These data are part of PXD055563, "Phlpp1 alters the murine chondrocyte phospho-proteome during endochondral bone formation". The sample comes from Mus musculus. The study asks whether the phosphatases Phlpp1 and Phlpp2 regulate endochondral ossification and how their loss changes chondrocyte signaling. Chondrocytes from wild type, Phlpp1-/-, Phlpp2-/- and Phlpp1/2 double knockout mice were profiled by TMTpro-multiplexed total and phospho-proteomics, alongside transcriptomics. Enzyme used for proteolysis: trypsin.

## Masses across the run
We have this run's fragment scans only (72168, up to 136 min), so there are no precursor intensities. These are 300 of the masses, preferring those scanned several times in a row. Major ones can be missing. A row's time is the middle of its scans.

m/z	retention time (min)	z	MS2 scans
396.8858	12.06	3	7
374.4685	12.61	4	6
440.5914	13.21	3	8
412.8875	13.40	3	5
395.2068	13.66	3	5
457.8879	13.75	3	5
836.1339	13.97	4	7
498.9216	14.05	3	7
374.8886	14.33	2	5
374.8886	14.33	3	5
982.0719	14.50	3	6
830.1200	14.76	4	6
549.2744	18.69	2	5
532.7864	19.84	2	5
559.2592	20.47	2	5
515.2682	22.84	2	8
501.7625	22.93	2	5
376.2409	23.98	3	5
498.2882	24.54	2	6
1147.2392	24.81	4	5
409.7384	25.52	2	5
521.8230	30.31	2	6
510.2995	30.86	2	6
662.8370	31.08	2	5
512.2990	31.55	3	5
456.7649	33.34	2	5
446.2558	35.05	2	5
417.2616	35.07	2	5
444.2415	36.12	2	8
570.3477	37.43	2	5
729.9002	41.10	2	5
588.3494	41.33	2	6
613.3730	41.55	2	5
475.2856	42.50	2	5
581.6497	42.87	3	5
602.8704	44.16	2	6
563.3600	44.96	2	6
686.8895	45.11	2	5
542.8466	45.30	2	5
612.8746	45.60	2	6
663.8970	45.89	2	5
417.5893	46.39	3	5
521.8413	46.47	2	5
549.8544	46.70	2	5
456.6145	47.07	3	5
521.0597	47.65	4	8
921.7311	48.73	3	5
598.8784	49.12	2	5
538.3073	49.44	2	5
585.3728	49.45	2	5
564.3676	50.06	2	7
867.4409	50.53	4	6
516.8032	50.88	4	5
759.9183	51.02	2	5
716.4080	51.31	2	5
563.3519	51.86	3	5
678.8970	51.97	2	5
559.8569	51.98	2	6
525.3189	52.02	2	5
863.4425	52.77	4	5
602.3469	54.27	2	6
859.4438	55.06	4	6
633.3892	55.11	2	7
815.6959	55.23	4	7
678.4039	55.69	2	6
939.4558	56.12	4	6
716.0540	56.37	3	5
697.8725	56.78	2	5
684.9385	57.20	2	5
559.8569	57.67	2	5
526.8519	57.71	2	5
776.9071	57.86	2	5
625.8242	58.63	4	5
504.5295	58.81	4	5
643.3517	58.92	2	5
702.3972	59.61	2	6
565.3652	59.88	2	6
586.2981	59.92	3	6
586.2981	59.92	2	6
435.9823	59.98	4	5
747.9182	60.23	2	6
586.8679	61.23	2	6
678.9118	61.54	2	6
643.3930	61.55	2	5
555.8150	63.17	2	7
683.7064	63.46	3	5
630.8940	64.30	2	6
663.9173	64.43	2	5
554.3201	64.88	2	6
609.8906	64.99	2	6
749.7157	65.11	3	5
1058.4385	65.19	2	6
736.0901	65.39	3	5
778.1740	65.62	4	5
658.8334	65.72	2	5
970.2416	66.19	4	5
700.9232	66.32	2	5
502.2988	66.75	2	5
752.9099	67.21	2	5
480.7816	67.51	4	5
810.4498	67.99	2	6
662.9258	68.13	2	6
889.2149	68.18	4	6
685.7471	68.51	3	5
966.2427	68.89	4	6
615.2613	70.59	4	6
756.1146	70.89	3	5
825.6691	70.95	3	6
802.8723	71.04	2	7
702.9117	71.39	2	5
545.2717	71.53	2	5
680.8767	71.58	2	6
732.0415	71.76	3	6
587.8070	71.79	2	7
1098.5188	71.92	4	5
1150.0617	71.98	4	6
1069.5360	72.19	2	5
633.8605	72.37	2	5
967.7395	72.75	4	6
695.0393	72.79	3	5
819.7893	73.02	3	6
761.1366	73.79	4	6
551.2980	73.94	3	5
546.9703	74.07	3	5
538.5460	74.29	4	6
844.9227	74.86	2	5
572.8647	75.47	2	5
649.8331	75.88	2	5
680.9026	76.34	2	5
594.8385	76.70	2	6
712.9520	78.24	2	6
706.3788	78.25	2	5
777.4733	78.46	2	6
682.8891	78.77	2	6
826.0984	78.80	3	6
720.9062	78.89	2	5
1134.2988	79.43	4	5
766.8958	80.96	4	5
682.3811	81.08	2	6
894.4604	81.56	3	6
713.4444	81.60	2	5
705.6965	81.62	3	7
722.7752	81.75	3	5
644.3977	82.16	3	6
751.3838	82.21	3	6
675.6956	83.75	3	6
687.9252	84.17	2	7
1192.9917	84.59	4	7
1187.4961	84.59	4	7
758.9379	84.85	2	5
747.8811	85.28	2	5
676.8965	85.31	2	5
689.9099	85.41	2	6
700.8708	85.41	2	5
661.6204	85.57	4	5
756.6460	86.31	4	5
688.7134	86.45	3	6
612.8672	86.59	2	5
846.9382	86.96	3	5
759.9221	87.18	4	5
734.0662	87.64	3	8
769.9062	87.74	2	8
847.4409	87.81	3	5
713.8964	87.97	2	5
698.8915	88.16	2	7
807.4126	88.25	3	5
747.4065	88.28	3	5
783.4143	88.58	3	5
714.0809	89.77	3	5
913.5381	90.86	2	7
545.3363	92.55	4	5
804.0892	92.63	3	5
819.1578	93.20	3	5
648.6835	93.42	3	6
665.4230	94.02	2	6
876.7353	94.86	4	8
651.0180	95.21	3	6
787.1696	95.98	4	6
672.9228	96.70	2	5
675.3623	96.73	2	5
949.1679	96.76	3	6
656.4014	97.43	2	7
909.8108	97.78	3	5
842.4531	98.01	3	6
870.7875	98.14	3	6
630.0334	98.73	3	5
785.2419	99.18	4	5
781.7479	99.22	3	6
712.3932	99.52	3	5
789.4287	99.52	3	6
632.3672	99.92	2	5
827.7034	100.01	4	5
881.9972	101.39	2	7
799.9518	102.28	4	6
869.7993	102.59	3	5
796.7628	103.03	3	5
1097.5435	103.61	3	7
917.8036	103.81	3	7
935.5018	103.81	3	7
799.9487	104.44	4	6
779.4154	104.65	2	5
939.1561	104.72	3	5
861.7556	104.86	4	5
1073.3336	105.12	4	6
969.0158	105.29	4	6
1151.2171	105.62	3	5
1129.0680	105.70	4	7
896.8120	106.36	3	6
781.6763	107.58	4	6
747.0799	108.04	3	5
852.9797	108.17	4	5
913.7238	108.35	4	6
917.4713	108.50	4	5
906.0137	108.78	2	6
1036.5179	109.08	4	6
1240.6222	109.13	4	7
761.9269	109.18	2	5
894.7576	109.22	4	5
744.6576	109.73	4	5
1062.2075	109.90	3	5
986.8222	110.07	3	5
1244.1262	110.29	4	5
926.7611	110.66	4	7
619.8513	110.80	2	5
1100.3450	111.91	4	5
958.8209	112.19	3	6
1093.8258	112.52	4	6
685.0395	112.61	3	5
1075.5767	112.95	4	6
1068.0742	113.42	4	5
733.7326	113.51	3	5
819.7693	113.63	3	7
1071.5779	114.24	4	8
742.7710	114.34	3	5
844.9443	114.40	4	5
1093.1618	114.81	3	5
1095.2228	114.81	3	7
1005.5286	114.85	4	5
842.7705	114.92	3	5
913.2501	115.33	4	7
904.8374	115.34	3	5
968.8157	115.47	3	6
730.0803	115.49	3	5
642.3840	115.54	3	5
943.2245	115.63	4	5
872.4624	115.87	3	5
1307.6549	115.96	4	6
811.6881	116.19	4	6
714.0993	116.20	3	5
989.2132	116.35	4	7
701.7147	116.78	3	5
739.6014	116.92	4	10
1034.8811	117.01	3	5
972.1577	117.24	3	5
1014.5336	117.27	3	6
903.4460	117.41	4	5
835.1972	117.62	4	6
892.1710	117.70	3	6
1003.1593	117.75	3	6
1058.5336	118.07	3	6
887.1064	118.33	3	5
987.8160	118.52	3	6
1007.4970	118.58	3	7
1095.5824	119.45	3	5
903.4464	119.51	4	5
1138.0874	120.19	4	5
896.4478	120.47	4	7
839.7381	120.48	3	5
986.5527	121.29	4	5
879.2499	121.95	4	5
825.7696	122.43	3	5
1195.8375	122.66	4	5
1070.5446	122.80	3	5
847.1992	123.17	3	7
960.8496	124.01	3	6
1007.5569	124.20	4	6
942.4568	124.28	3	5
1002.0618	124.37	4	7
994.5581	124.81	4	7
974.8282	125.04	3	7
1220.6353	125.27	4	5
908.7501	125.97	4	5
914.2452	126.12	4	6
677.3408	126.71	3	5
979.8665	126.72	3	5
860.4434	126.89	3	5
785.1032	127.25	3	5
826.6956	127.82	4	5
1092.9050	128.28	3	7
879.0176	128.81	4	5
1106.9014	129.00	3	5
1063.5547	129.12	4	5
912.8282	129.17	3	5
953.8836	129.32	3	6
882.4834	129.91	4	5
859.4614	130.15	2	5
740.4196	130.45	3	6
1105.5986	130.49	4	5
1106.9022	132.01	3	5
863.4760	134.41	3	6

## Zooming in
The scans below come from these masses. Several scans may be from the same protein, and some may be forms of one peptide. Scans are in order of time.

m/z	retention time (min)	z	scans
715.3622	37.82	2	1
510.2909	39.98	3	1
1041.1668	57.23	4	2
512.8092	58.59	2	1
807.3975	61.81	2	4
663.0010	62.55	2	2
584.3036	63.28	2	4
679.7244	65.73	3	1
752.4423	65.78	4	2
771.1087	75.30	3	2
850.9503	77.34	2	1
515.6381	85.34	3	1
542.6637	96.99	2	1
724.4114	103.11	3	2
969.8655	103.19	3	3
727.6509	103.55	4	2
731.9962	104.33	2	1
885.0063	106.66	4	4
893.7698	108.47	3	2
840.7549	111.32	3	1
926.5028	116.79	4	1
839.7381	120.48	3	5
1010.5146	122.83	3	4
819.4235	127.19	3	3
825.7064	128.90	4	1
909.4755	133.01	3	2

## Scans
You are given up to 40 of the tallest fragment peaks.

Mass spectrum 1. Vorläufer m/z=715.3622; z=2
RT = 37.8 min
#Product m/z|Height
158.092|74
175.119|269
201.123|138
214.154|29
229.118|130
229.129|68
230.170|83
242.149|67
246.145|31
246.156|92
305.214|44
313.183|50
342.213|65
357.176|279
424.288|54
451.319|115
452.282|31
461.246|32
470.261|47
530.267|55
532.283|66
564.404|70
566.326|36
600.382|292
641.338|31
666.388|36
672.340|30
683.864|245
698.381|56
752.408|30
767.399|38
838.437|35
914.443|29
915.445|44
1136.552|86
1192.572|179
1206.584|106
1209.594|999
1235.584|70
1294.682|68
Candidate: (+304.21)-FNQGM(+15.99)ANTAR
Chance of being right: 0.99
Not ruled out: none in contention
Source protein: Protein disulfide isomerase Creld2 (Creld2, Q9CYA0)
Assigned peaks:
  175.119 y1
  246.156 y2
  461.246 y4
  532.283 y5
  452.282 b1
  566.326 b2
  158.092 y1-17
  229.129 y2-17
  672.340 y7-64
  914.443 y9-64
  424.288 a1
  666.388 a3
  305.214 whole tag

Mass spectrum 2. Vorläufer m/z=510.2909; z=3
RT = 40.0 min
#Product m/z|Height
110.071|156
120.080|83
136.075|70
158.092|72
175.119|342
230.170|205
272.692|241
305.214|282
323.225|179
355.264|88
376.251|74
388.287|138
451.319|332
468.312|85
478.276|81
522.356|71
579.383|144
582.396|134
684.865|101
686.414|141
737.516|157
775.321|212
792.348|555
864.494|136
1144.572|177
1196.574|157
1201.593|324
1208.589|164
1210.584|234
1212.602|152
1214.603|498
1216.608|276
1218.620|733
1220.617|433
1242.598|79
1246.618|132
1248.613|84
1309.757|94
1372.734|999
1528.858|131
Candidate: (+304.21)-K(+304.21)PTMC(+57.02)QR
Chance of being right: 0.85
Not ruled out: another sequence or form [0.15]
Source protein: Protein disulfide isomerase Creld2 (Creld2, Q9CYA0)
Assigned peaks:
  175.119 y1
  792.348 y6
  737.516 b1
  468.312 b3^2
  158.092 y1-17
  775.321 y6-17
  1528.858 parent
  305.214 whole tag

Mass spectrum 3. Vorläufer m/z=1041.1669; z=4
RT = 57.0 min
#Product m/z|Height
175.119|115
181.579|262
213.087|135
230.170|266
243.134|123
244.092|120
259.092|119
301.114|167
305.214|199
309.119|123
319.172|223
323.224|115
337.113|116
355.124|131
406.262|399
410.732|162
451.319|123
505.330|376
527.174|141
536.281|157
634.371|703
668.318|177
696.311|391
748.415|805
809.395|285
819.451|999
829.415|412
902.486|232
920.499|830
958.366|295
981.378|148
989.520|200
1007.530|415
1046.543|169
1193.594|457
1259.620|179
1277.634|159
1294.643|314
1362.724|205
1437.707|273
Candidate: (+304.21)-AC(+57.02)C(+57.02)LPGTYGPDC(+57.02)QEC(+57.02)QGGSERPC(+57.02)SGN(+0.98)GYC(+57.02)SGDGSR
Chance of being right: 0.55
Not ruled out: another sequence or form [0.45]
Source protein: Protein disulfide isomerase Creld2 (Creld2, Q9CYA0), if the peptide is right
Assigned peaks:
  175.119 y1
  319.172 y3
  958.366 y9
  536.281 b2
  696.311 b3
  809.395 b4
  668.318 a3
  305.214 whole tag

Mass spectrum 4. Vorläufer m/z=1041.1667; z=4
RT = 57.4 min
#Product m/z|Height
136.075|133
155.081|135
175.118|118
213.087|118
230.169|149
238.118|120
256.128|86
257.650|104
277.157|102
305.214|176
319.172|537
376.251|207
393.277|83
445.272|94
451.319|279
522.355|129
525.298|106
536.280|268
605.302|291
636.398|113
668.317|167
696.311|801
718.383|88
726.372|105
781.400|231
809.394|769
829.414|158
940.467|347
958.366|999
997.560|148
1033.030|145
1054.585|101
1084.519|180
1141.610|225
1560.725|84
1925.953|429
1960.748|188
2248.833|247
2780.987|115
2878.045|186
Candidate: (+304.21)-AC(+57.02)C(+57.02)LPGTYGPDC(+57.02)QEC(+57.02)QGGSERPC(+57.02)SGN(+0.98)GYC(+57.02)SGDGSR
Chance of being right: 0.85
Not ruled out: another sequence or form [0.15]
Source protein: Protein disulfide isomerase Creld2 (Creld2, Q9CYA0)
Assigned peaks:
  175.118 y1
  319.172 y3
  958.366 y9
  1960.748 y19
  2248.833 y21
  2780.987 y25
  2878.045 y26
  376.251 b1
  536.280 b2
  696.311 b3
  809.394 b4
  668.317 a3
  781.400 a4
  155.081 int(PG)
  213.087 int(PD)
  238.118 int(PGT-18)
  256.128 int(PGT)
  136.075 immonium Y
  305.214 whole tag

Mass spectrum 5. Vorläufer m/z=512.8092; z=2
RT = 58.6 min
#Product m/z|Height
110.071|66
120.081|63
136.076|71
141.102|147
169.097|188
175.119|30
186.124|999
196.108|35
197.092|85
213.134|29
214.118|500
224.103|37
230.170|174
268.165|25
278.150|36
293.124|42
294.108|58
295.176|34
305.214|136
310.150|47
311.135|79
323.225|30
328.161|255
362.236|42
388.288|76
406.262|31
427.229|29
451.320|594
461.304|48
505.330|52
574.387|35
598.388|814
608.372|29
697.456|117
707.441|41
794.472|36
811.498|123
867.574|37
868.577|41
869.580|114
Candidate: unknown

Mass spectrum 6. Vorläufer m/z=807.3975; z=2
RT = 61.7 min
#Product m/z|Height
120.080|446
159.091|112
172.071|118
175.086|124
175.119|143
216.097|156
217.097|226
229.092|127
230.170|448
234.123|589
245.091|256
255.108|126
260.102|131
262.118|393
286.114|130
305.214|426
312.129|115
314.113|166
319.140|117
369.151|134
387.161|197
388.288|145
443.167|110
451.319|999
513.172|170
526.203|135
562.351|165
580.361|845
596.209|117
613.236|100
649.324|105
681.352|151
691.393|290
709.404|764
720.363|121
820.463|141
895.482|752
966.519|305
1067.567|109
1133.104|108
Candidate: NFGGGNTAWEEK(+304.21)
Chance of being right: 0.99
Not ruled out: none in contention
Source protein: Protein disulfide isomerase Creld2 (Creld2, Q9CYA0)
Assigned peaks:
  451.319 y1
  580.361 y2
  709.404 y3
  895.482 y4
  966.519 y5
  1067.567 y6
  262.118 b2
  319.140 b3
  562.351 y2-18
  691.393 y3-18
  245.091 b2-17
  234.123 a2
  172.071 int(GN)
  216.097 int(NT)
  229.092 int(GGN)
  286.114 int(GGGN)
  120.080 immonium F
  159.091 immonium W
  305.214 whole tag

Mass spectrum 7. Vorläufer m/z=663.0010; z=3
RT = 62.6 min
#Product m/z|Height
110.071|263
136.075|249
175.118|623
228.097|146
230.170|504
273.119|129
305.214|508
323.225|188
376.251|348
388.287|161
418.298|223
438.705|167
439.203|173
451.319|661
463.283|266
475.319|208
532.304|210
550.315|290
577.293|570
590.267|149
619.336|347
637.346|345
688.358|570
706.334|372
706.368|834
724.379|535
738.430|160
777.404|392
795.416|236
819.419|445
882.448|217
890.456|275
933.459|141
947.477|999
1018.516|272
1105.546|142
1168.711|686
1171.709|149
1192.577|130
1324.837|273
Candidate: (+304.21)-ASSSSASSAGALESSLDR
Chance of being right: 0.99
Not ruled out: none in contention
Source protein: Regulation of nuclear pre-mRNA domain-containing protein 2 (Rprd2, Q6NXI6)
Assigned peaks:
  175.118 y1
  577.293 y5
  706.334 y6
  819.419 y7
  890.456 y8
  947.477 y9
  1018.516 y10
  1105.546 y11
  1192.577 y12
  376.251 b1
  463.283 b2
  550.315 b3
  637.346 b4
  724.379 b5
  795.416 b6
  882.448 b7
  273.119 y2-17
  532.304 b3-18
  619.336 b4-18
  706.368 b5-18
  777.404 b6-18
  305.214 whole tag

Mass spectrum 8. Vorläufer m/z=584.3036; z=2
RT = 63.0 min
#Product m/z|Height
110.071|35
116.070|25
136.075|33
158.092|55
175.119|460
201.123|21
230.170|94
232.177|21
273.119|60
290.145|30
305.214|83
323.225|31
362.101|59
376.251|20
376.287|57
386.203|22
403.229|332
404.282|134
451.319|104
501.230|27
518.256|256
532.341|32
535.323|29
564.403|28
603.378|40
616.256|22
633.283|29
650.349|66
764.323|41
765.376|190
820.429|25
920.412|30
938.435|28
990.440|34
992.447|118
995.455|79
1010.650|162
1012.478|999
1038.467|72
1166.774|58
Candidate: (+304.21)-VMDDLDR
Chance of being right: 0.99
Not ruled out: none in contention
Source protein: Alanine--tRNA ligase, cytoplasmic (Aars1, Q8BGQ7)
Assigned peaks:
  175.119 y1
  290.145 y2
  403.229 y3
  518.256 y4
  633.283 y5
  764.323 y6
  404.282 b1
  535.323 b2
  650.349 b3
  765.376 b4
  158.092 y1-17
  273.119 y2-17
  386.203 y3-17
  501.230 y4-17
  616.256 y5-17
  376.287 a1
  362.101 int(MDD)
  305.214 whole tag

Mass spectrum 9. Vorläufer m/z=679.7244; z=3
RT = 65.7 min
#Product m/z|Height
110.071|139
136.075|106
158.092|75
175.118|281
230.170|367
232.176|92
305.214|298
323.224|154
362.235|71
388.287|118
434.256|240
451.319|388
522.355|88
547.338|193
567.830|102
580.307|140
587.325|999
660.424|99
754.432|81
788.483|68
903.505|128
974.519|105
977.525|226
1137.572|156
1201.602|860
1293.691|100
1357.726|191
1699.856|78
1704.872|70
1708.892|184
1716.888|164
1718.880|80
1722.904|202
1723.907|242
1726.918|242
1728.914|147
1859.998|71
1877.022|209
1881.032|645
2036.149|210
Candidate: (+304.21)-EILQDK(+304.21)DGLNQR
Chance of being right: 0.99
Not ruled out: none in contention
Source protein: Nucleolar protein 6 (Nol6, Q8R5K4)
Assigned peaks:
  175.118 y1
  587.325 y5
  567.830 y7^2
  434.256 b1
  547.338 b2
  660.424 b3
  788.483 b4
  903.505 b5
  754.432 b8^2
  158.092 y1-17
  305.214 whole tag

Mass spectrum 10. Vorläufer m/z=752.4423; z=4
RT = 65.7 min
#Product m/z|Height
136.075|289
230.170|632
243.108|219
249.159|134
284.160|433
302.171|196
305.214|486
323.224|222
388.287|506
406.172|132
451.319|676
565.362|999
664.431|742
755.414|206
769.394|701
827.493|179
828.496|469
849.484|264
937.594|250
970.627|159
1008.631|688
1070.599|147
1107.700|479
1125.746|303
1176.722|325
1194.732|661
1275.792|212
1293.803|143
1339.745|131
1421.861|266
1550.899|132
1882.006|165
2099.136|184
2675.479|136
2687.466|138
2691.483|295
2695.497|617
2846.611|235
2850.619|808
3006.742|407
Candidate: (+304.21)-K(+304.21)EAAVSVQEESDLEK(+304.21)K(+304.21)
Chance of being right: 0.99
Not ruled out: none in contention
Source protein: Cytoplasmic dynein 1 intermediate chain 2 (Dync1i2, O88487)
Assigned peaks:
  451.319 y1
  1125.746 y4
  937.594 b3
  1008.631 b4
  1107.700 b5
  1194.732 b6
  1293.803 b7
  1421.861 b8
  1550.899 b9
  1882.006 b12
  1176.722 b6-18
  1275.792 b7-18
  3006.742 parent
  305.214 whole tag

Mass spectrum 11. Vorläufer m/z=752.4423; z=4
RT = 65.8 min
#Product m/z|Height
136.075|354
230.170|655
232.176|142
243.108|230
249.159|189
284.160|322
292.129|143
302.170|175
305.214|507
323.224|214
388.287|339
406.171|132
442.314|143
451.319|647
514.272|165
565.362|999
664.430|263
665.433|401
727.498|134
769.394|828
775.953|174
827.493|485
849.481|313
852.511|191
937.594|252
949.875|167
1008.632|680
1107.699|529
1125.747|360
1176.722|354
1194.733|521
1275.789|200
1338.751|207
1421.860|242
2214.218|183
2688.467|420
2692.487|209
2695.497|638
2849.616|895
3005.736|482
Same precursor as scan 10 and at about the same time. The peaks in common include scan 10's b3, b4, b5, b6, b8, y1 and y4.
Candidate: (+304.21)-K(+304.21)EAAVSVQEESDLEK(+304.21)K(+304.21)
Chance of being right: 0.99
Not ruled out: none in contention
Source protein: Cytoplasmic dynein 1 intermediate chain 2 (Dync1i2, O88487)
Assigned peaks:
  451.319 y1
  442.314 y2^2
  1125.747 y4
  937.594 b3
  1008.632 b4
  1107.699 b5
  1194.733 b6
  1421.860 b8
  775.953 b9^2
  1176.722 b6-18
  1275.789 b7-18
  305.214 whole tag

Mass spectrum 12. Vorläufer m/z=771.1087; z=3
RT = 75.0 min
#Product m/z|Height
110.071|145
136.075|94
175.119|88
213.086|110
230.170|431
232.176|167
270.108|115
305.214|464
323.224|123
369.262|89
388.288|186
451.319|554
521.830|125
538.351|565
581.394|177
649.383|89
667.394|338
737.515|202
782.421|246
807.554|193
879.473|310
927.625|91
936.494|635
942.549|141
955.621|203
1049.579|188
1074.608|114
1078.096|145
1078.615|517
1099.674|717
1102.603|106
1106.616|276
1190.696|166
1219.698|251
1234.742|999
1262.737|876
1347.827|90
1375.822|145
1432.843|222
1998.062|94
Candidate: (+304.21)-K(+304.21)AFSGYLGPDESK(+304.21)
Chance of being right: 0.99
Not ruled out: none in contention
Source protein: S-formylglutathione hydrolase (Esd, Q9R0P3)
Assigned peaks:
  451.319 y1
  538.351 y2
  667.394 y3
  782.421 y4
  879.473 y5
  936.494 y6
  1049.579 y7
  737.515 b1
  369.262 b1^2
  955.621 b3
  521.830 b4^2
  1099.674 b5
  1262.737 b6
  1375.822 b7
  1432.843 b8
  649.383 y3-18
  927.625 a3
  1234.742 a6
  1347.827 a7
  213.086 int(PD)
  270.108 int(GPD)
  136.075 immonium Y
  305.214 whole tag

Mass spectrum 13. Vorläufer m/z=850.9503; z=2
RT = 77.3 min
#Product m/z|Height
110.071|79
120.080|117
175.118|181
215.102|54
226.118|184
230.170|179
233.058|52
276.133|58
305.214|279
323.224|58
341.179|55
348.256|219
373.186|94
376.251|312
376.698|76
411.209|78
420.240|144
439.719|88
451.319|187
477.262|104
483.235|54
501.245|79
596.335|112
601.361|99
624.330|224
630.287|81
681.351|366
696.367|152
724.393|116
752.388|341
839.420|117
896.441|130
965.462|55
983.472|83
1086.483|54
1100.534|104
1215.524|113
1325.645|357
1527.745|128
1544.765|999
Candidate: (+304.21)-APQFQESVTSFR
Chance of being right: 0.90
Not ruled out: none in contention
Source protein: Regulation of nuclear pre-mRNA domain-containing protein 2 (Rprd2, Q6NXI6)
Assigned peaks:
  175.118 y1
  696.367 y6
  1100.534 y9
  1325.645 y11
  376.251 b1
  601.361 b3
  348.256 a1
  373.186 int(PQF)
  501.245 int(PQFQ)
  630.287 int(PQFQE)
  120.080 immonium F
  305.214 whole tag

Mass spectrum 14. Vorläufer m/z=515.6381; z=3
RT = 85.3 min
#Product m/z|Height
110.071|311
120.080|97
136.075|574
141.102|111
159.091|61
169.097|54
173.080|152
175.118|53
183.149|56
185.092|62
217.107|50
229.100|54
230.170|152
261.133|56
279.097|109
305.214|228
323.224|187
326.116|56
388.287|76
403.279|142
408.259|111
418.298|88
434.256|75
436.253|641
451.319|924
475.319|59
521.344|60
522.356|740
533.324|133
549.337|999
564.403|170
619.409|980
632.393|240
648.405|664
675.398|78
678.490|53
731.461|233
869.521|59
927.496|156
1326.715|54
Candidate: (+304.21)-MLVYDPAK(+304.21)
Chance of being right: 0.99
Not ruled out: none in contention
Source protein: Cyclin-dependent kinase 1 (Cdk1, P11440)
Assigned peaks:
  451.319 y1
  522.356 y2
  619.409 y3
  436.253 b1
  549.337 b2
  648.405 b3
  408.259 a1
  521.344 a2
  141.102 int(PA-28)
  169.097 int(PA)
  279.097 int(YD)
  136.075 immonium Y
  305.214 whole tag

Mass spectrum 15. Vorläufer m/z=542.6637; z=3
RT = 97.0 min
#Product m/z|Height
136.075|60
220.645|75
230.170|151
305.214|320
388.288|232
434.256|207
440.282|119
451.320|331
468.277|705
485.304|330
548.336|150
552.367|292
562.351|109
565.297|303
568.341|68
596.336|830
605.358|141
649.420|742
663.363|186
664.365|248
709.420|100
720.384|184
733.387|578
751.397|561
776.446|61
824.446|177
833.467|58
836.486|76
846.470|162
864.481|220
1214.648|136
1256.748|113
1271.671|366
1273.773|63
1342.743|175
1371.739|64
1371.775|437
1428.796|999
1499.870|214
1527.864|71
Candidate: (+304.21)-EMVSLLPTK(+304.21)
Chance of being right: 0.99
Not ruled out: none in contention
Source protein: KIF-binding protein (Kifbp, Q6ZPU9)
Assigned peaks:
  451.320 y1
  552.367 y2
  649.420 y3
  434.256 b1
  565.297 b2
  664.365 b3
  751.397 b4
  864.481 b5
  733.387 b4-18
  846.470 b5-18
  836.486 a5
  305.214 whole tag

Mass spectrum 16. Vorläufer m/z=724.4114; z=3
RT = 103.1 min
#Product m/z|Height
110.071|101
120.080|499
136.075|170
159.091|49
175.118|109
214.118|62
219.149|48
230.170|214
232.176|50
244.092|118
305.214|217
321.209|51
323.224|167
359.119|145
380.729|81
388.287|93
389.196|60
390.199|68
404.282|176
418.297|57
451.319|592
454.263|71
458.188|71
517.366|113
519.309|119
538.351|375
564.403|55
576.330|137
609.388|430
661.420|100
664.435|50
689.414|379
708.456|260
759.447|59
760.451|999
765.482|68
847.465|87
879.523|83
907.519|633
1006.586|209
Candidate: (+304.21)-VDGLAFVNEDVVASK(+304.21)
Chance of being right: 0.99
Not ruled out: none in contention
Source protein: Leucine-rich repeat and WD repeat-containing protein 1 (LRWD1, Q8BUI3)
Assigned peaks:
  451.319 y1
  538.351 y2
  609.388 y3
  708.456 y4
  404.282 b1
  519.309 b2
  576.330 b3
  689.414 b4
  760.451 b5
  907.519 b6
  1006.586 b7
  661.420 a4
  879.523 a6
  214.118 int(VN)
  244.092 int(NE)
  359.119 int(NED)
  458.188 int(VNED)
  120.080 immonium F
  305.214 whole tag

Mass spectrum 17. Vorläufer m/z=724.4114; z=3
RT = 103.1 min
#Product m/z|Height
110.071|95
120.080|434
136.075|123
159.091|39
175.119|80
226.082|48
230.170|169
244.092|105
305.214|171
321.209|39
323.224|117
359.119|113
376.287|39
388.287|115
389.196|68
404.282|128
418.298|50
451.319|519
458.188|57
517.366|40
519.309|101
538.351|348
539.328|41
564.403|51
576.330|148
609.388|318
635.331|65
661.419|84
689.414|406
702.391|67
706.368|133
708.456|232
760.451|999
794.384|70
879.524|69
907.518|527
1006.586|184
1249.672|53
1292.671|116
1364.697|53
The same precursor as scan 16 and at about the same time. Recurring here: scan 16's b4, b5, b6, b7, y1, y2, y3 and y4.
Candidate: (+304.21)-VDGLAFVNEDVVASK(+304.21)
Chance of being right: 0.99
Not ruled out: none in contention
Source protein: Leucine-rich repeat and WD repeat-containing protein 1 (LRWD1, Q8BUI3)
Assigned peaks:
  451.319 y1
  538.351 y2
  609.388 y3
  708.456 y4
  404.282 b1
  519.309 b2
  576.330 b3
  689.414 b4
  760.451 b5
  907.518 b6
  1006.586 b7
  1249.672 b9
  1364.697 b10
  376.287 a1
  661.419 a4
  879.524 a6
  226.082 int(NE-18)
  244.092 int(NE)
  359.119 int(NED)
  458.188 int(VNED)
  120.080 immonium F
  305.214 whole tag

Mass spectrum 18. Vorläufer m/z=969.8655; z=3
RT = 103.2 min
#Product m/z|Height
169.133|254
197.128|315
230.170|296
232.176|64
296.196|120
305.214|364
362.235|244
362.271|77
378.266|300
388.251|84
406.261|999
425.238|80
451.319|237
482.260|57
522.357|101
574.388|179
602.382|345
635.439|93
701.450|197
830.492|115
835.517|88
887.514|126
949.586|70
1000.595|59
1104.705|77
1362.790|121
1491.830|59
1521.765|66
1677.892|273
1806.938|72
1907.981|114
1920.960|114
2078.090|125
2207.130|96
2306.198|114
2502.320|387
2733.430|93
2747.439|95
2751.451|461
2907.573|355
Candidate: (+304.21)-TPVVEGLTEGEEEELRAELAK(+304.21)
Chance of being right: 0.99
Not ruled out: none in contention
Source protein: Tumor protein D54 (Tpd52l2, Q9CYZ2)
Assigned peaks:
  451.319 y1
  522.357 y2
  635.439 y3
  835.517 y5
  1104.705 y7
  1362.790 y9
  1491.830 y10
  1677.892 y12
  1806.938 y13
  1907.981 y14
  2078.090 y16
  2207.130 y17
  2306.198 y18
  2502.320 y20
  406.261 b1
  602.382 b3
  701.450 b4
  830.492 b5
  887.514 b6
  1000.595 b7
  378.266 a1
  574.388 a3
  2907.573 parent
  169.133 int(PV-28)
  197.128 int(PV)
  296.196 int(PVV)
  425.238 int(PVVE)
  482.260 int(PVVEG)
  305.214 whole tag

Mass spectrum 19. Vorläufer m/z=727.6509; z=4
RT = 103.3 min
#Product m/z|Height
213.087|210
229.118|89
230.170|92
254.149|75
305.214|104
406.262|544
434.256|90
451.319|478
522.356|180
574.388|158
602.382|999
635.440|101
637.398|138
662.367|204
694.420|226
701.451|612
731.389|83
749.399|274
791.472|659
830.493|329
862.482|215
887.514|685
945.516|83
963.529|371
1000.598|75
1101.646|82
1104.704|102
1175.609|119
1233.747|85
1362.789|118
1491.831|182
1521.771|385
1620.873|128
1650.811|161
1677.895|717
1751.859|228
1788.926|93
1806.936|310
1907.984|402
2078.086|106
Same neutral mass as scan 18, at another charge and at about the same time. Recurring here: scan 18's y3, y7, y9, y10, y12, y13, y14 and y16.
Candidate: (+304.21)-TPVVEGLTEGEEEELRAELAK(+304.21)
Chance of being right: 0.99
Not ruled out: none in contention
Source protein: Tumor protein D54 (Tpd52l2, Q9CYZ2)
Assigned peaks:
  451.319 y1
  522.356 y2
  635.440 y3
  1104.704 y7
  1233.747 y8
  1362.789 y9
  1491.831 y10
  1620.873 y11
  1677.895 y12
  1806.936 y13
  1907.984 y14
  2078.086 y16
  406.262 b1
  602.382 b3
  701.451 b4
  830.493 b5
  887.514 b6
  1000.598 b7
  1101.646 b8
  1788.926 y13-18
  574.388 a3
  229.118 int(VE)
  305.214 whole tag
Likely co-fragmented peptide: (+304.21)-ELDSITPDITPGWK(+304.21) (3+, m/z 727.41): y2 637.398, b3 662.367, y3 694.420, b4 749.399, y4 791.472, b5 862.482, b6 963.529, b8 1175.609

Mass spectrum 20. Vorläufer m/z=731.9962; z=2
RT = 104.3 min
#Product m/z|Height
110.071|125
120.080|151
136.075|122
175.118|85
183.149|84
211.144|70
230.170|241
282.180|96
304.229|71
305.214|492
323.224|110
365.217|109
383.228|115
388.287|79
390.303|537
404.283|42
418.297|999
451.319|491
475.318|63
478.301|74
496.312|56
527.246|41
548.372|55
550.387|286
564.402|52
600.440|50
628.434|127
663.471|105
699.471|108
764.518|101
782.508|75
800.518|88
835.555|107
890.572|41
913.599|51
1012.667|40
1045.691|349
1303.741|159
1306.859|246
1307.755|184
Candidate: (+304.21)-LPLATIVK(+304.21)
Chance of being right: 0.99
Not ruled out: none in contention
Source protein: Metastasis-associated protein MTA2 (Mta2, Q9R190)
Assigned peaks:
  451.319 y1
  550.387 y2
  663.471 y3
  764.518 y4
  835.555 y5
  1045.691 y7
  418.297 b1
  628.434 b3
  699.471 b4
  800.518 b5
  913.599 b6
  1012.667 b7
  782.508 b5-18
  390.303 a1
  600.440 a3
  183.149 int(PL-28)
  211.144 int(PL)
  282.180 int(PLA)
  383.228 int(PLAT)
  496.312 int(PLATI)
  305.214 whole tag

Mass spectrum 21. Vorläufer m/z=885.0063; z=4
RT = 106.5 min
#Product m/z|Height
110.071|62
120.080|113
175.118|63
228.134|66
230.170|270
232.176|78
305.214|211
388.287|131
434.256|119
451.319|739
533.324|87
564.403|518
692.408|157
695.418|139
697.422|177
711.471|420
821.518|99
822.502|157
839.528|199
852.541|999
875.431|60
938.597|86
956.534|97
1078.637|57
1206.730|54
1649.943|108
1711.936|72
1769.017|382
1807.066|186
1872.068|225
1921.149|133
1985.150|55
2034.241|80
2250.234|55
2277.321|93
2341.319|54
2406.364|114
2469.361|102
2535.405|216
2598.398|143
Candidate: (+304.21)-K(+304.21)DPEM(+15.99)VK(+304.21)DIINEEEVQFLK(+304.21)
Chance of being right: 0.99
Not ruled out: none in contention
Source protein: Alanine--tRNA ligase, cytoplasmic (Aars1, Q8BGQ7)
Assigned peaks:
  451.319 y1
  564.403 y2
  711.471 y3
  839.528 y4
  938.597 y5
  852.541 b2
  1078.637 b4
  1872.068 b8
  1985.150 b9
  2341.319 b12
  821.518 y4-18
  822.502 y4-17
  1921.149 b9-64
  2034.241 b10-64
  2277.321 b12-64
  2406.364 b13-64
  2535.405 b14-64
  228.134 int(IN)
  120.080 immonium F
  305.214 whole tag

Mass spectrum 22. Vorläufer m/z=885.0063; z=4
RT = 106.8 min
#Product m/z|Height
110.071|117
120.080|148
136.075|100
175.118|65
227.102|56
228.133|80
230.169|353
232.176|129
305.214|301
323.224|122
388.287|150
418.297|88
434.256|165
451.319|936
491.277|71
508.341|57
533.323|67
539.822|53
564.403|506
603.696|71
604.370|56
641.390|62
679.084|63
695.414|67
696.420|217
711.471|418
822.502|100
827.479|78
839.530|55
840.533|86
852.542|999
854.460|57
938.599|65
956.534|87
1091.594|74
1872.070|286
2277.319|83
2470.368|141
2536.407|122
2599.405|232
Same precursor as scan 21 and at about the same time. Shared peaks include scan 21's b2, b8, y1, y2, y3, y4 and y5.
Candidate: (+304.21)-K(+304.21)DPEM(+15.99)VK(+304.21)DIINEEEVQFLK(+304.21)
Chance of being right: 0.99
Not ruled out: none in contention
Source protein: Alanine--tRNA ligase, cytoplasmic (Aars1, Q8BGQ7)
Assigned peaks:
  451.319 y1
  564.403 y2
  711.471 y3
  839.530 y4
  938.599 y5
  852.542 b2
  539.822 b4^2
  1872.070 b8
  2470.368 b13
  2599.405 b14
  822.502 y4-17
  2277.319 b12-64
  227.102 int(PE)
  228.133 int(IN)
  120.080 immonium F
  305.214 whole tag

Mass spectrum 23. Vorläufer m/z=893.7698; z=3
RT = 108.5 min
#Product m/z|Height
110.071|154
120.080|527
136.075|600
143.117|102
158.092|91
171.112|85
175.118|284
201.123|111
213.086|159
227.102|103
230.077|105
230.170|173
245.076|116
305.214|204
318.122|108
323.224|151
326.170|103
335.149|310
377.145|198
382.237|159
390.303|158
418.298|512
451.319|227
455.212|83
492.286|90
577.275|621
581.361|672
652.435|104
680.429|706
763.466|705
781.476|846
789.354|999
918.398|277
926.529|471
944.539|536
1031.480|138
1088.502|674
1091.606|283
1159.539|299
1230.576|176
Candidate: (+304.21)-LYVTYFGGDEAAGLEPDLEC(+57.02)R
Chance of being right: 0.99
Not ruled out: none in contention
Source protein: Alanine--tRNA ligase, cytoplasmic (Aars1, Q8BGQ7)
Assigned peaks:
  175.118 y1
  335.149 y2
  577.275 y4
  789.354 y6
  918.398 y7
  1031.480 y8
  1088.502 y9
  1159.539 y10
  1230.576 y11
  418.298 b1
  581.361 b2
  680.429 b3
  781.476 b4
  944.539 b5
  1091.606 b6
  158.092 y1-17
  318.122 y2-17
  763.466 b4-18
  926.529 b5-18
  390.303 a1
  652.435 a3
  143.117 int(GL-28)
  171.112 int(GL)
  201.123 int(VT)
  213.086 int(PD)
  227.102 int(EP)
  230.077 int(GGD)
  245.076 int(DE)
  326.170 int(PDL)
  377.145 int(FGGD)
  455.212 int(LEPD)
  120.080 immonium F
  136.075 immonium Y
  305.214 whole tag

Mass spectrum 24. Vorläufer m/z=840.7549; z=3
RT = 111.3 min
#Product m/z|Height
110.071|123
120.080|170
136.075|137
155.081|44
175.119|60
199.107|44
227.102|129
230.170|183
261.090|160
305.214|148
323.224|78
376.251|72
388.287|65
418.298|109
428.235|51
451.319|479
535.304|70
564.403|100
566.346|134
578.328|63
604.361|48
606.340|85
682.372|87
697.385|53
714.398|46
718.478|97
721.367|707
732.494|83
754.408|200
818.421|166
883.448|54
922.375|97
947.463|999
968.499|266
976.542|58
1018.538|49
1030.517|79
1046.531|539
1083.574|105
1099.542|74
Candidate: (+304.21)-ATEDPEVMELAFEGMDK(+304.21)
Chance of being right: 0.99
Not ruled out: none in contention
Source protein: Nucleolar protein 6 (Nol6, Q8R5K4)
Assigned peaks:
  451.319 y1
  566.346 y2
  697.385 y3
  754.408 y4
  883.448 y5
  1030.517 y6
  376.251 b1
  606.340 b3
  721.367 b4
  818.421 b5
  947.463 b6
  1046.531 b7
  1018.538 a7
  199.107 int(PE-28)
  227.102 int(PE)
  261.090 int(ME)
  120.080 immonium F
  305.214 whole tag

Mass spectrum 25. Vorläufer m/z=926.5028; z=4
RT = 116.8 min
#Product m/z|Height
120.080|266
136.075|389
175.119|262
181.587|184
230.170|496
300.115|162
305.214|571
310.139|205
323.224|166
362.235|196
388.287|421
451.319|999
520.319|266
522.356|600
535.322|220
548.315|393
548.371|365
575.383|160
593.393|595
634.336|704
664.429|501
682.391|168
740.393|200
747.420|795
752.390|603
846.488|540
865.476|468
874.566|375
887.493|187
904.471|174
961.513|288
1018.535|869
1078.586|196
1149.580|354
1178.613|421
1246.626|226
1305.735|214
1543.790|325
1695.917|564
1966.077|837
Candidate: (+304.21)-AEEIVN(+0.98)GMIEAAK(+304.21)PVYTQDC(+57.02)PLAAAK(+304.21)
Chance of being right: 0.90
Not ruled out: none in contention
Source protein: Alanine--tRNA ligase, cytoplasmic (Aars1, Q8BGQ7)
Assigned peaks:
  451.319 y1
  522.356 y2
  593.393 y3
  664.429 y4
  874.566 y6
  634.336 b3
  747.420 b4
  846.488 b5
  961.513 b6
  1018.535 b7
  1149.580 b8
  1966.077 b13
  575.383 y3-18
  136.075 immonium Y
  305.214 whole tag

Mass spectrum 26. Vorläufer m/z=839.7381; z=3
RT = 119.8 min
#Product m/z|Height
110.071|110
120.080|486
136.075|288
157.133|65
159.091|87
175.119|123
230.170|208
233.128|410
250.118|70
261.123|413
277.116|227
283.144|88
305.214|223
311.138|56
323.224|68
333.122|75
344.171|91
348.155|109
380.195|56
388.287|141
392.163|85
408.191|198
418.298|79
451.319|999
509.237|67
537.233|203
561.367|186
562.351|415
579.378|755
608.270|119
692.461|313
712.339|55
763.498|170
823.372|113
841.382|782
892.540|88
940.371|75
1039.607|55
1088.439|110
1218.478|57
Candidate: MSNYDTDLFMPYFEAIQK(+304.21)
Chance of being right: 0.99
Not ruled out: none in contention
Source protein: Alanine--tRNA ligase, cytoplasmic (Aars1, Q8BGQ7)
Assigned peaks:
  451.319 y1
  579.378 y2
  692.461 y3
  763.498 y4
  892.540 y5
  1039.607 y6
  333.122 b3
  940.371 b8
  1218.478 b10
  561.367 y2-18
  562.351 y2-17
  233.128 int(PY-28)
  261.123 int(PY)
  277.116 int(FE)
  283.144 int(YF-28)
  311.138 int(YF)
  348.155 int(FEA)
  392.163 int(MPY)
  408.191 int(PYF)
  537.233 int(PYFE)
  608.270 int(PYFEA)
  120.080 immonium F
  136.075 immonium Y
  305.214 whole tag

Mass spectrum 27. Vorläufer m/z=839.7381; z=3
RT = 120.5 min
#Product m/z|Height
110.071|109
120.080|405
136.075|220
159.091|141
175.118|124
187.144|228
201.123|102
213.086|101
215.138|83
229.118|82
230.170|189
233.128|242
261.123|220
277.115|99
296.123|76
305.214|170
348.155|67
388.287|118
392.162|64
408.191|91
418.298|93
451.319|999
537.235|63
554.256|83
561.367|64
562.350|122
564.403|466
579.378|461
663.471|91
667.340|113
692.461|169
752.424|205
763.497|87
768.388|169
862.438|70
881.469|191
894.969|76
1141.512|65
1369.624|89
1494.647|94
Same precursor as scan 26. Recurring here: scan 26's y1, y2, y3 and y4.
Candidate: MSNYDTDLFMPYFEAIQK(+304.21)
Chance of being right: 0.60
Not ruled out: another sequence or form [0.40]
Source protein: Alanine--tRNA ligase, cytoplasmic (Aars1, Q8BGQ7), if the peptide is right
Assigned peaks:
  451.319 y1
  579.378 y2
  692.461 y3
  763.497 y4
  561.367 y2-18
  562.350 y2-17
  894.969 y12-17^2
  348.155 int(FEA)
  392.162 int(MPY)
  408.191 int(PYF)
  537.235 int(PYFE)
  120.080 immonium F
  136.075 immonium Y
  305.214 whole tag

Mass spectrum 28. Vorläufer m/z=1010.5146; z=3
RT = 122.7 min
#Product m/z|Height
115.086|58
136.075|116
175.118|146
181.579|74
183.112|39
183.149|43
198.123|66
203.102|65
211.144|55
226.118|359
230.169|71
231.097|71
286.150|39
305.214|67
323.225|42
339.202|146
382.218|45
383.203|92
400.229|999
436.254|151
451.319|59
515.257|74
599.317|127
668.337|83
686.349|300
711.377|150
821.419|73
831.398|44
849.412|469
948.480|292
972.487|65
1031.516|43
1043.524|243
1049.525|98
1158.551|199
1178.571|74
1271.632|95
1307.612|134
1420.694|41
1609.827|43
Candidate: (+304.21)-MYSYVTEELPQLIN(+0.98)ANFPVDPQR
Chance of being right: 0.99
Not ruled out: none in contention
Source protein: S-formylglutathione hydrolase (Esd, Q9R0P3)
Assigned peaks:
  175.118 y1
  400.229 y3
  515.257 y4
  711.377 y6
  972.487 y8
  1043.524 y9
  1158.551 y10
  1271.632 y11
  1609.827 y14
  436.254 b1
  599.317 b2
  686.349 b3
  849.412 b4
  948.480 b5
  1049.525 b6
  1178.571 b7
  1307.612 b8
  1420.694 b9
  286.150 y2-17
  382.218 y3-18
  383.203 y3-17
  668.337 b3-18
  831.398 b4-18
  1031.516 b6-18
  821.419 a4
  183.149 int(LP-28)
  198.123 int(PQ-28)
  203.102 int(TE-28)
  211.144 int(LP)
  226.118 int(PQ)
  231.097 int(TE)
  339.202 int(LPQ)
  136.075 immonium Y
  305.214 whole tag

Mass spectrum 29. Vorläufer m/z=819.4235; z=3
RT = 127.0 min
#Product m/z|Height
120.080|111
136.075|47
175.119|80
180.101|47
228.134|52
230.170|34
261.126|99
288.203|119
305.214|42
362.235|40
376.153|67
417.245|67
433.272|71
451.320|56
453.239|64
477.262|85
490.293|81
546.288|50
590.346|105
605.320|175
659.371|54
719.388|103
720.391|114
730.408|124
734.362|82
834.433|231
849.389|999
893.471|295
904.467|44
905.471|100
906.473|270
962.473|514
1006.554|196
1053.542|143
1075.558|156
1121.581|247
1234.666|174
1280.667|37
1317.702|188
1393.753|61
Candidate: (+304.21)-GAGDEDLIM(+15.99)LDIYAIEELR
Chance of being right: 0.99
Not ruled out: none in contention
Source protein: Alanine--tRNA ligase, cytoplasmic (Aars1, Q8BGQ7)
Assigned peaks:
  175.119 y1
  288.203 y2
  417.245 y3
  546.288 y4
  659.371 y5
  730.408 y6
  893.471 y7
  1006.554 y8
  1121.581 y9
  1234.666 y10
  362.235 b1
  433.272 b2
  490.293 b3
  605.320 b4
  734.362 b5
  849.389 b6
  962.473 b7
  1075.558 b8
  1317.702 y11-64
  261.126 int(IM(+15.99))
  376.153 int(M(+15.99)LD)
  136.075 immonium Y
  305.214 whole tag

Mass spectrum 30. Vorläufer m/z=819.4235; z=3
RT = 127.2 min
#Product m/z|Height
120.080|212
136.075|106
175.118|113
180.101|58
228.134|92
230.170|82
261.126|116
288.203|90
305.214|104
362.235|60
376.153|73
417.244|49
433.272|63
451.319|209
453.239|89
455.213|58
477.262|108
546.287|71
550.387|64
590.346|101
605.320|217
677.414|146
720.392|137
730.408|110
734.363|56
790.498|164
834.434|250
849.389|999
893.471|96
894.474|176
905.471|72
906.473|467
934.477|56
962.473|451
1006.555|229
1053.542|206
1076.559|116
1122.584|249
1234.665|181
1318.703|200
Same precursor as scan 29 and at about the same time. Recurring here: scan 29's y1, y2, y3, y4, y6, y7, y8 and y10.
Candidate: (+304.21)-GAGDEDLIM(+15.99)LDIYAIEELR
Chance of being right: 0.99
Not ruled out: none in contention
Source protein: Alanine--tRNA ligase, cytoplasmic (Aars1, Q8BGQ7)
Assigned peaks:
  175.118 y1
  288.203 y2
  417.244 y3
  546.287 y4
  730.408 y6
  893.471 y7
  1006.555 y8
  1234.665 y10
  362.235 b1
  433.272 b2
  605.320 b4
  734.363 b5
  849.389 b6
  962.473 b7
  934.477 a7
  261.126 int(IM(+15.99))
  376.153 int(M(+15.99)LD)
  136.075 immonium Y
  305.214 whole tag

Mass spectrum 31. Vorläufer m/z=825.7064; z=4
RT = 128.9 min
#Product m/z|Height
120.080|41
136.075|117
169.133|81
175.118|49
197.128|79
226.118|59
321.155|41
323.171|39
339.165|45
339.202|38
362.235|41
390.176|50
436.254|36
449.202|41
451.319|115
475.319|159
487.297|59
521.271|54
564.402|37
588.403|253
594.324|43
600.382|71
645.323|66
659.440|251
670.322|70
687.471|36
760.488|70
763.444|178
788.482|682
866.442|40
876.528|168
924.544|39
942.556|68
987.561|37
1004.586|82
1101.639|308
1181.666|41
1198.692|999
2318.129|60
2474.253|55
Candidate: (+304.21)-GLLAEPGPSSLMPVLGYDPPQLYLAQLR
Chance of being right: 0.99
Not ruled out: none in contention
Source protein: Nucleolar protein 6 (Nol6, Q8R5K4)
Assigned peaks:
  175.118 y1
  487.297 y4
  600.382 y5
  763.444 y6
  876.528 y7
  1004.586 y8
  1101.639 y9
  1198.692 y10
  362.235 b1
  475.319 b2
  588.403 b3
  659.440 b4
  788.482 b5
  942.556 b7
  987.561 y8-17
  1181.666 y10-17
  924.544 b7-18
  760.488 a5
  169.133 int(PV-28)
  197.128 int(PV)
  226.118 int(PQ)
  323.171 int(PPQ)
  339.165 int(PGPS)
  339.202 int(PQL)
  436.254 int(PPQL)
  449.202 int(LGYD)
  645.323 int(PVLGYD)
  136.075 immonium Y

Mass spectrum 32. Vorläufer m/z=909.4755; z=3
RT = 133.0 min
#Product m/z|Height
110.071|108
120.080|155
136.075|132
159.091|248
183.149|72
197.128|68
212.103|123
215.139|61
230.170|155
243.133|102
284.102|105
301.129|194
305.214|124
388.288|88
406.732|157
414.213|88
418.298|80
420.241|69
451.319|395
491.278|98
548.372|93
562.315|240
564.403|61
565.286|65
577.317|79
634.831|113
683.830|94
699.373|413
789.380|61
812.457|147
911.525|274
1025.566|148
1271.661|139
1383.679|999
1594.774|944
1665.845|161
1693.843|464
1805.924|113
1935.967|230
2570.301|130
Candidate: (+304.21)-DAAHLVNQDDPNVLEIWNLVF
Chance of being right: 0.99
Not ruled out: none in contention
Source protein: Alanine--tRNA ligase, cytoplasmic (Aars1, Q8BGQ7)
Assigned peaks:
  420.241 b1
  491.278 b2
  562.315 b3
  699.373 b4
  812.457 b5
  406.732 b5^2
  911.525 b6
  1025.566 b7
  577.317 b8^2
  634.831 b9^2
  1383.679 b10
  1594.774 b12
  1693.843 b13
  1935.967 b15
  683.830 b10-17^2
  789.380 b12-17^2
  1665.845 a13
  212.103 int(PN)
  215.139 int(LE-28)
  243.133 int(LE)
  301.129 int(WN)
  414.213 int(IWN)
  110.071 immonium H
  120.080 immonium F
  159.091 immonium W
  305.214 whole tag

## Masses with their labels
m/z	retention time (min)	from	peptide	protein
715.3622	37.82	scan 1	(+304.21)-FNQGM(+15.99)ANTAR	Creld2
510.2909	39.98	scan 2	(+304.21)-K(+304.21)PTMC(+57.02)QR	Creld2
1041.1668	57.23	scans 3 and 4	(+304.21)-AC(+57.02)C(+57.02)LPGTYGPDC(+57.02)QEC(+57.02)QGGSERPC(+57.02)SGN(+0.98)GYC(+57.02)SGDGSR	Creld2
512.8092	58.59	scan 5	unassigned	-
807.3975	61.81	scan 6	NFGGGNTAWEEK(+304.21)	Creld2
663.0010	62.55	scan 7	(+304.21)-ASSSSASSAGALESSLDR	Rprd2
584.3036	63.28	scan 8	(+304.21)-VMDDLDR	Aars1
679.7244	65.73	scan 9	(+304.21)-EILQDK(+304.21)DGLNQR	Nol6
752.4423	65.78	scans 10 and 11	(+304.21)-K(+304.21)EAAVSVQEESDLEK(+304.21)K(+304.21)	Dync1i2
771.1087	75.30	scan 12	(+304.21)-K(+304.21)AFSGYLGPDESK(+304.21)	Esd
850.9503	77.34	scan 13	(+304.21)-APQFQESVTSFR	Rprd2
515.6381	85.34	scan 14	(+304.21)-MLVYDPAK(+304.21)	Cdk1
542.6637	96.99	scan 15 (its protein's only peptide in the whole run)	(+304.21)-EMVSLLPTK(+304.21)	Kifbp (rests on one peptide)
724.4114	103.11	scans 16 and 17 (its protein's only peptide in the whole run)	(+304.21)-VDGLAFVNEDVVASK(+304.21)	LRWD1 (rests on one peptide)
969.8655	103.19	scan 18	(+304.21)-TPVVEGLTEGEEEELRAELAK(+304.21)	Tpd52l2
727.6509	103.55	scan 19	(+304.21)-TPVVEGLTEGEEEELRAELAK(+304.21)	Tpd52l2
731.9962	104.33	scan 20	(+304.21)-LPLATIVK(+304.21)	Mta2
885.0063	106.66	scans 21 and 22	(+304.21)-K(+304.21)DPEM(+15.99)VK(+304.21)DIINEEEVQFLK(+304.21)	Aars1
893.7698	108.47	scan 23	(+304.21)-LYVTYFGGDEAAGLEPDLEC(+57.02)R	Aars1
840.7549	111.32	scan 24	(+304.21)-ATEDPEVMELAFEGMDK(+304.21)	Nol6
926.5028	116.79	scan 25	(+304.21)-AEEIVN(+0.98)GMIEAAK(+304.21)PVYTQDC(+57.02)PLAAAK(+304.21)	Aars1
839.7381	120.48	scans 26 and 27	MSNYDTDLFMPYFEAIQK(+304.21)	Aars1
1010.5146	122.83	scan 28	(+304.21)-MYSYVTEELPQLIN(+0.98)ANFPVDPQR	Esd
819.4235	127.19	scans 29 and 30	(+304.21)-GAGDEDLIM(+15.99)LDIYAIEELR	Aars1
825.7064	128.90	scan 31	(+304.21)-GLLAEPGPSSLMPVLGYDPPQLYLAQLR	Nol6
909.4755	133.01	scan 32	(+304.21)-DAAHLVNQDDPNVLEIWNLVF	Aars1

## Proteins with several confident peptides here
- Scans 1, 2, 4 and 6: 4 peptides of Protein disulfide isomerase Creld2 (Creld2, Q9CYA0). These scans cover residues 25-31, 39-48, 50-61 and 124-158 of its 350 residues. Scan 3 may belong here too.
- Scans 7 and 13: 2 peptides of Regulation of nuclear pre-mRNA domain-containing protein 2 (Rprd2, Q6NXI6). These scans cover residues 12-29 and 1189-1200 of its 1469 residues.
- Scans 8, 21, 22, 23, 25, 26, 29, 30 and 32: 7 peptides of Alanine--tRNA ligase, cytoplasmic (Aars1, Q8BGQ7). These scans cover residues 133-153, 199-219, 255-272, 366-384, 456-474, 652-677 and 825-831 of its 968 residues. Scan 27 may belong here too.
- Scans 9, 24 and 31: 3 peptides of Nucleolar protein 6 (Nol6, Q8R5K4). These scans cover residues 24-40, 196-207 and 1042-1069 of its 1152 residues.
- Scans 12 and 28: 2 peptides of S-formylglutathione hydrolase (Esd, Q9R0P3). These scans cover residues 120-142 and 186-198 of its 282 residues.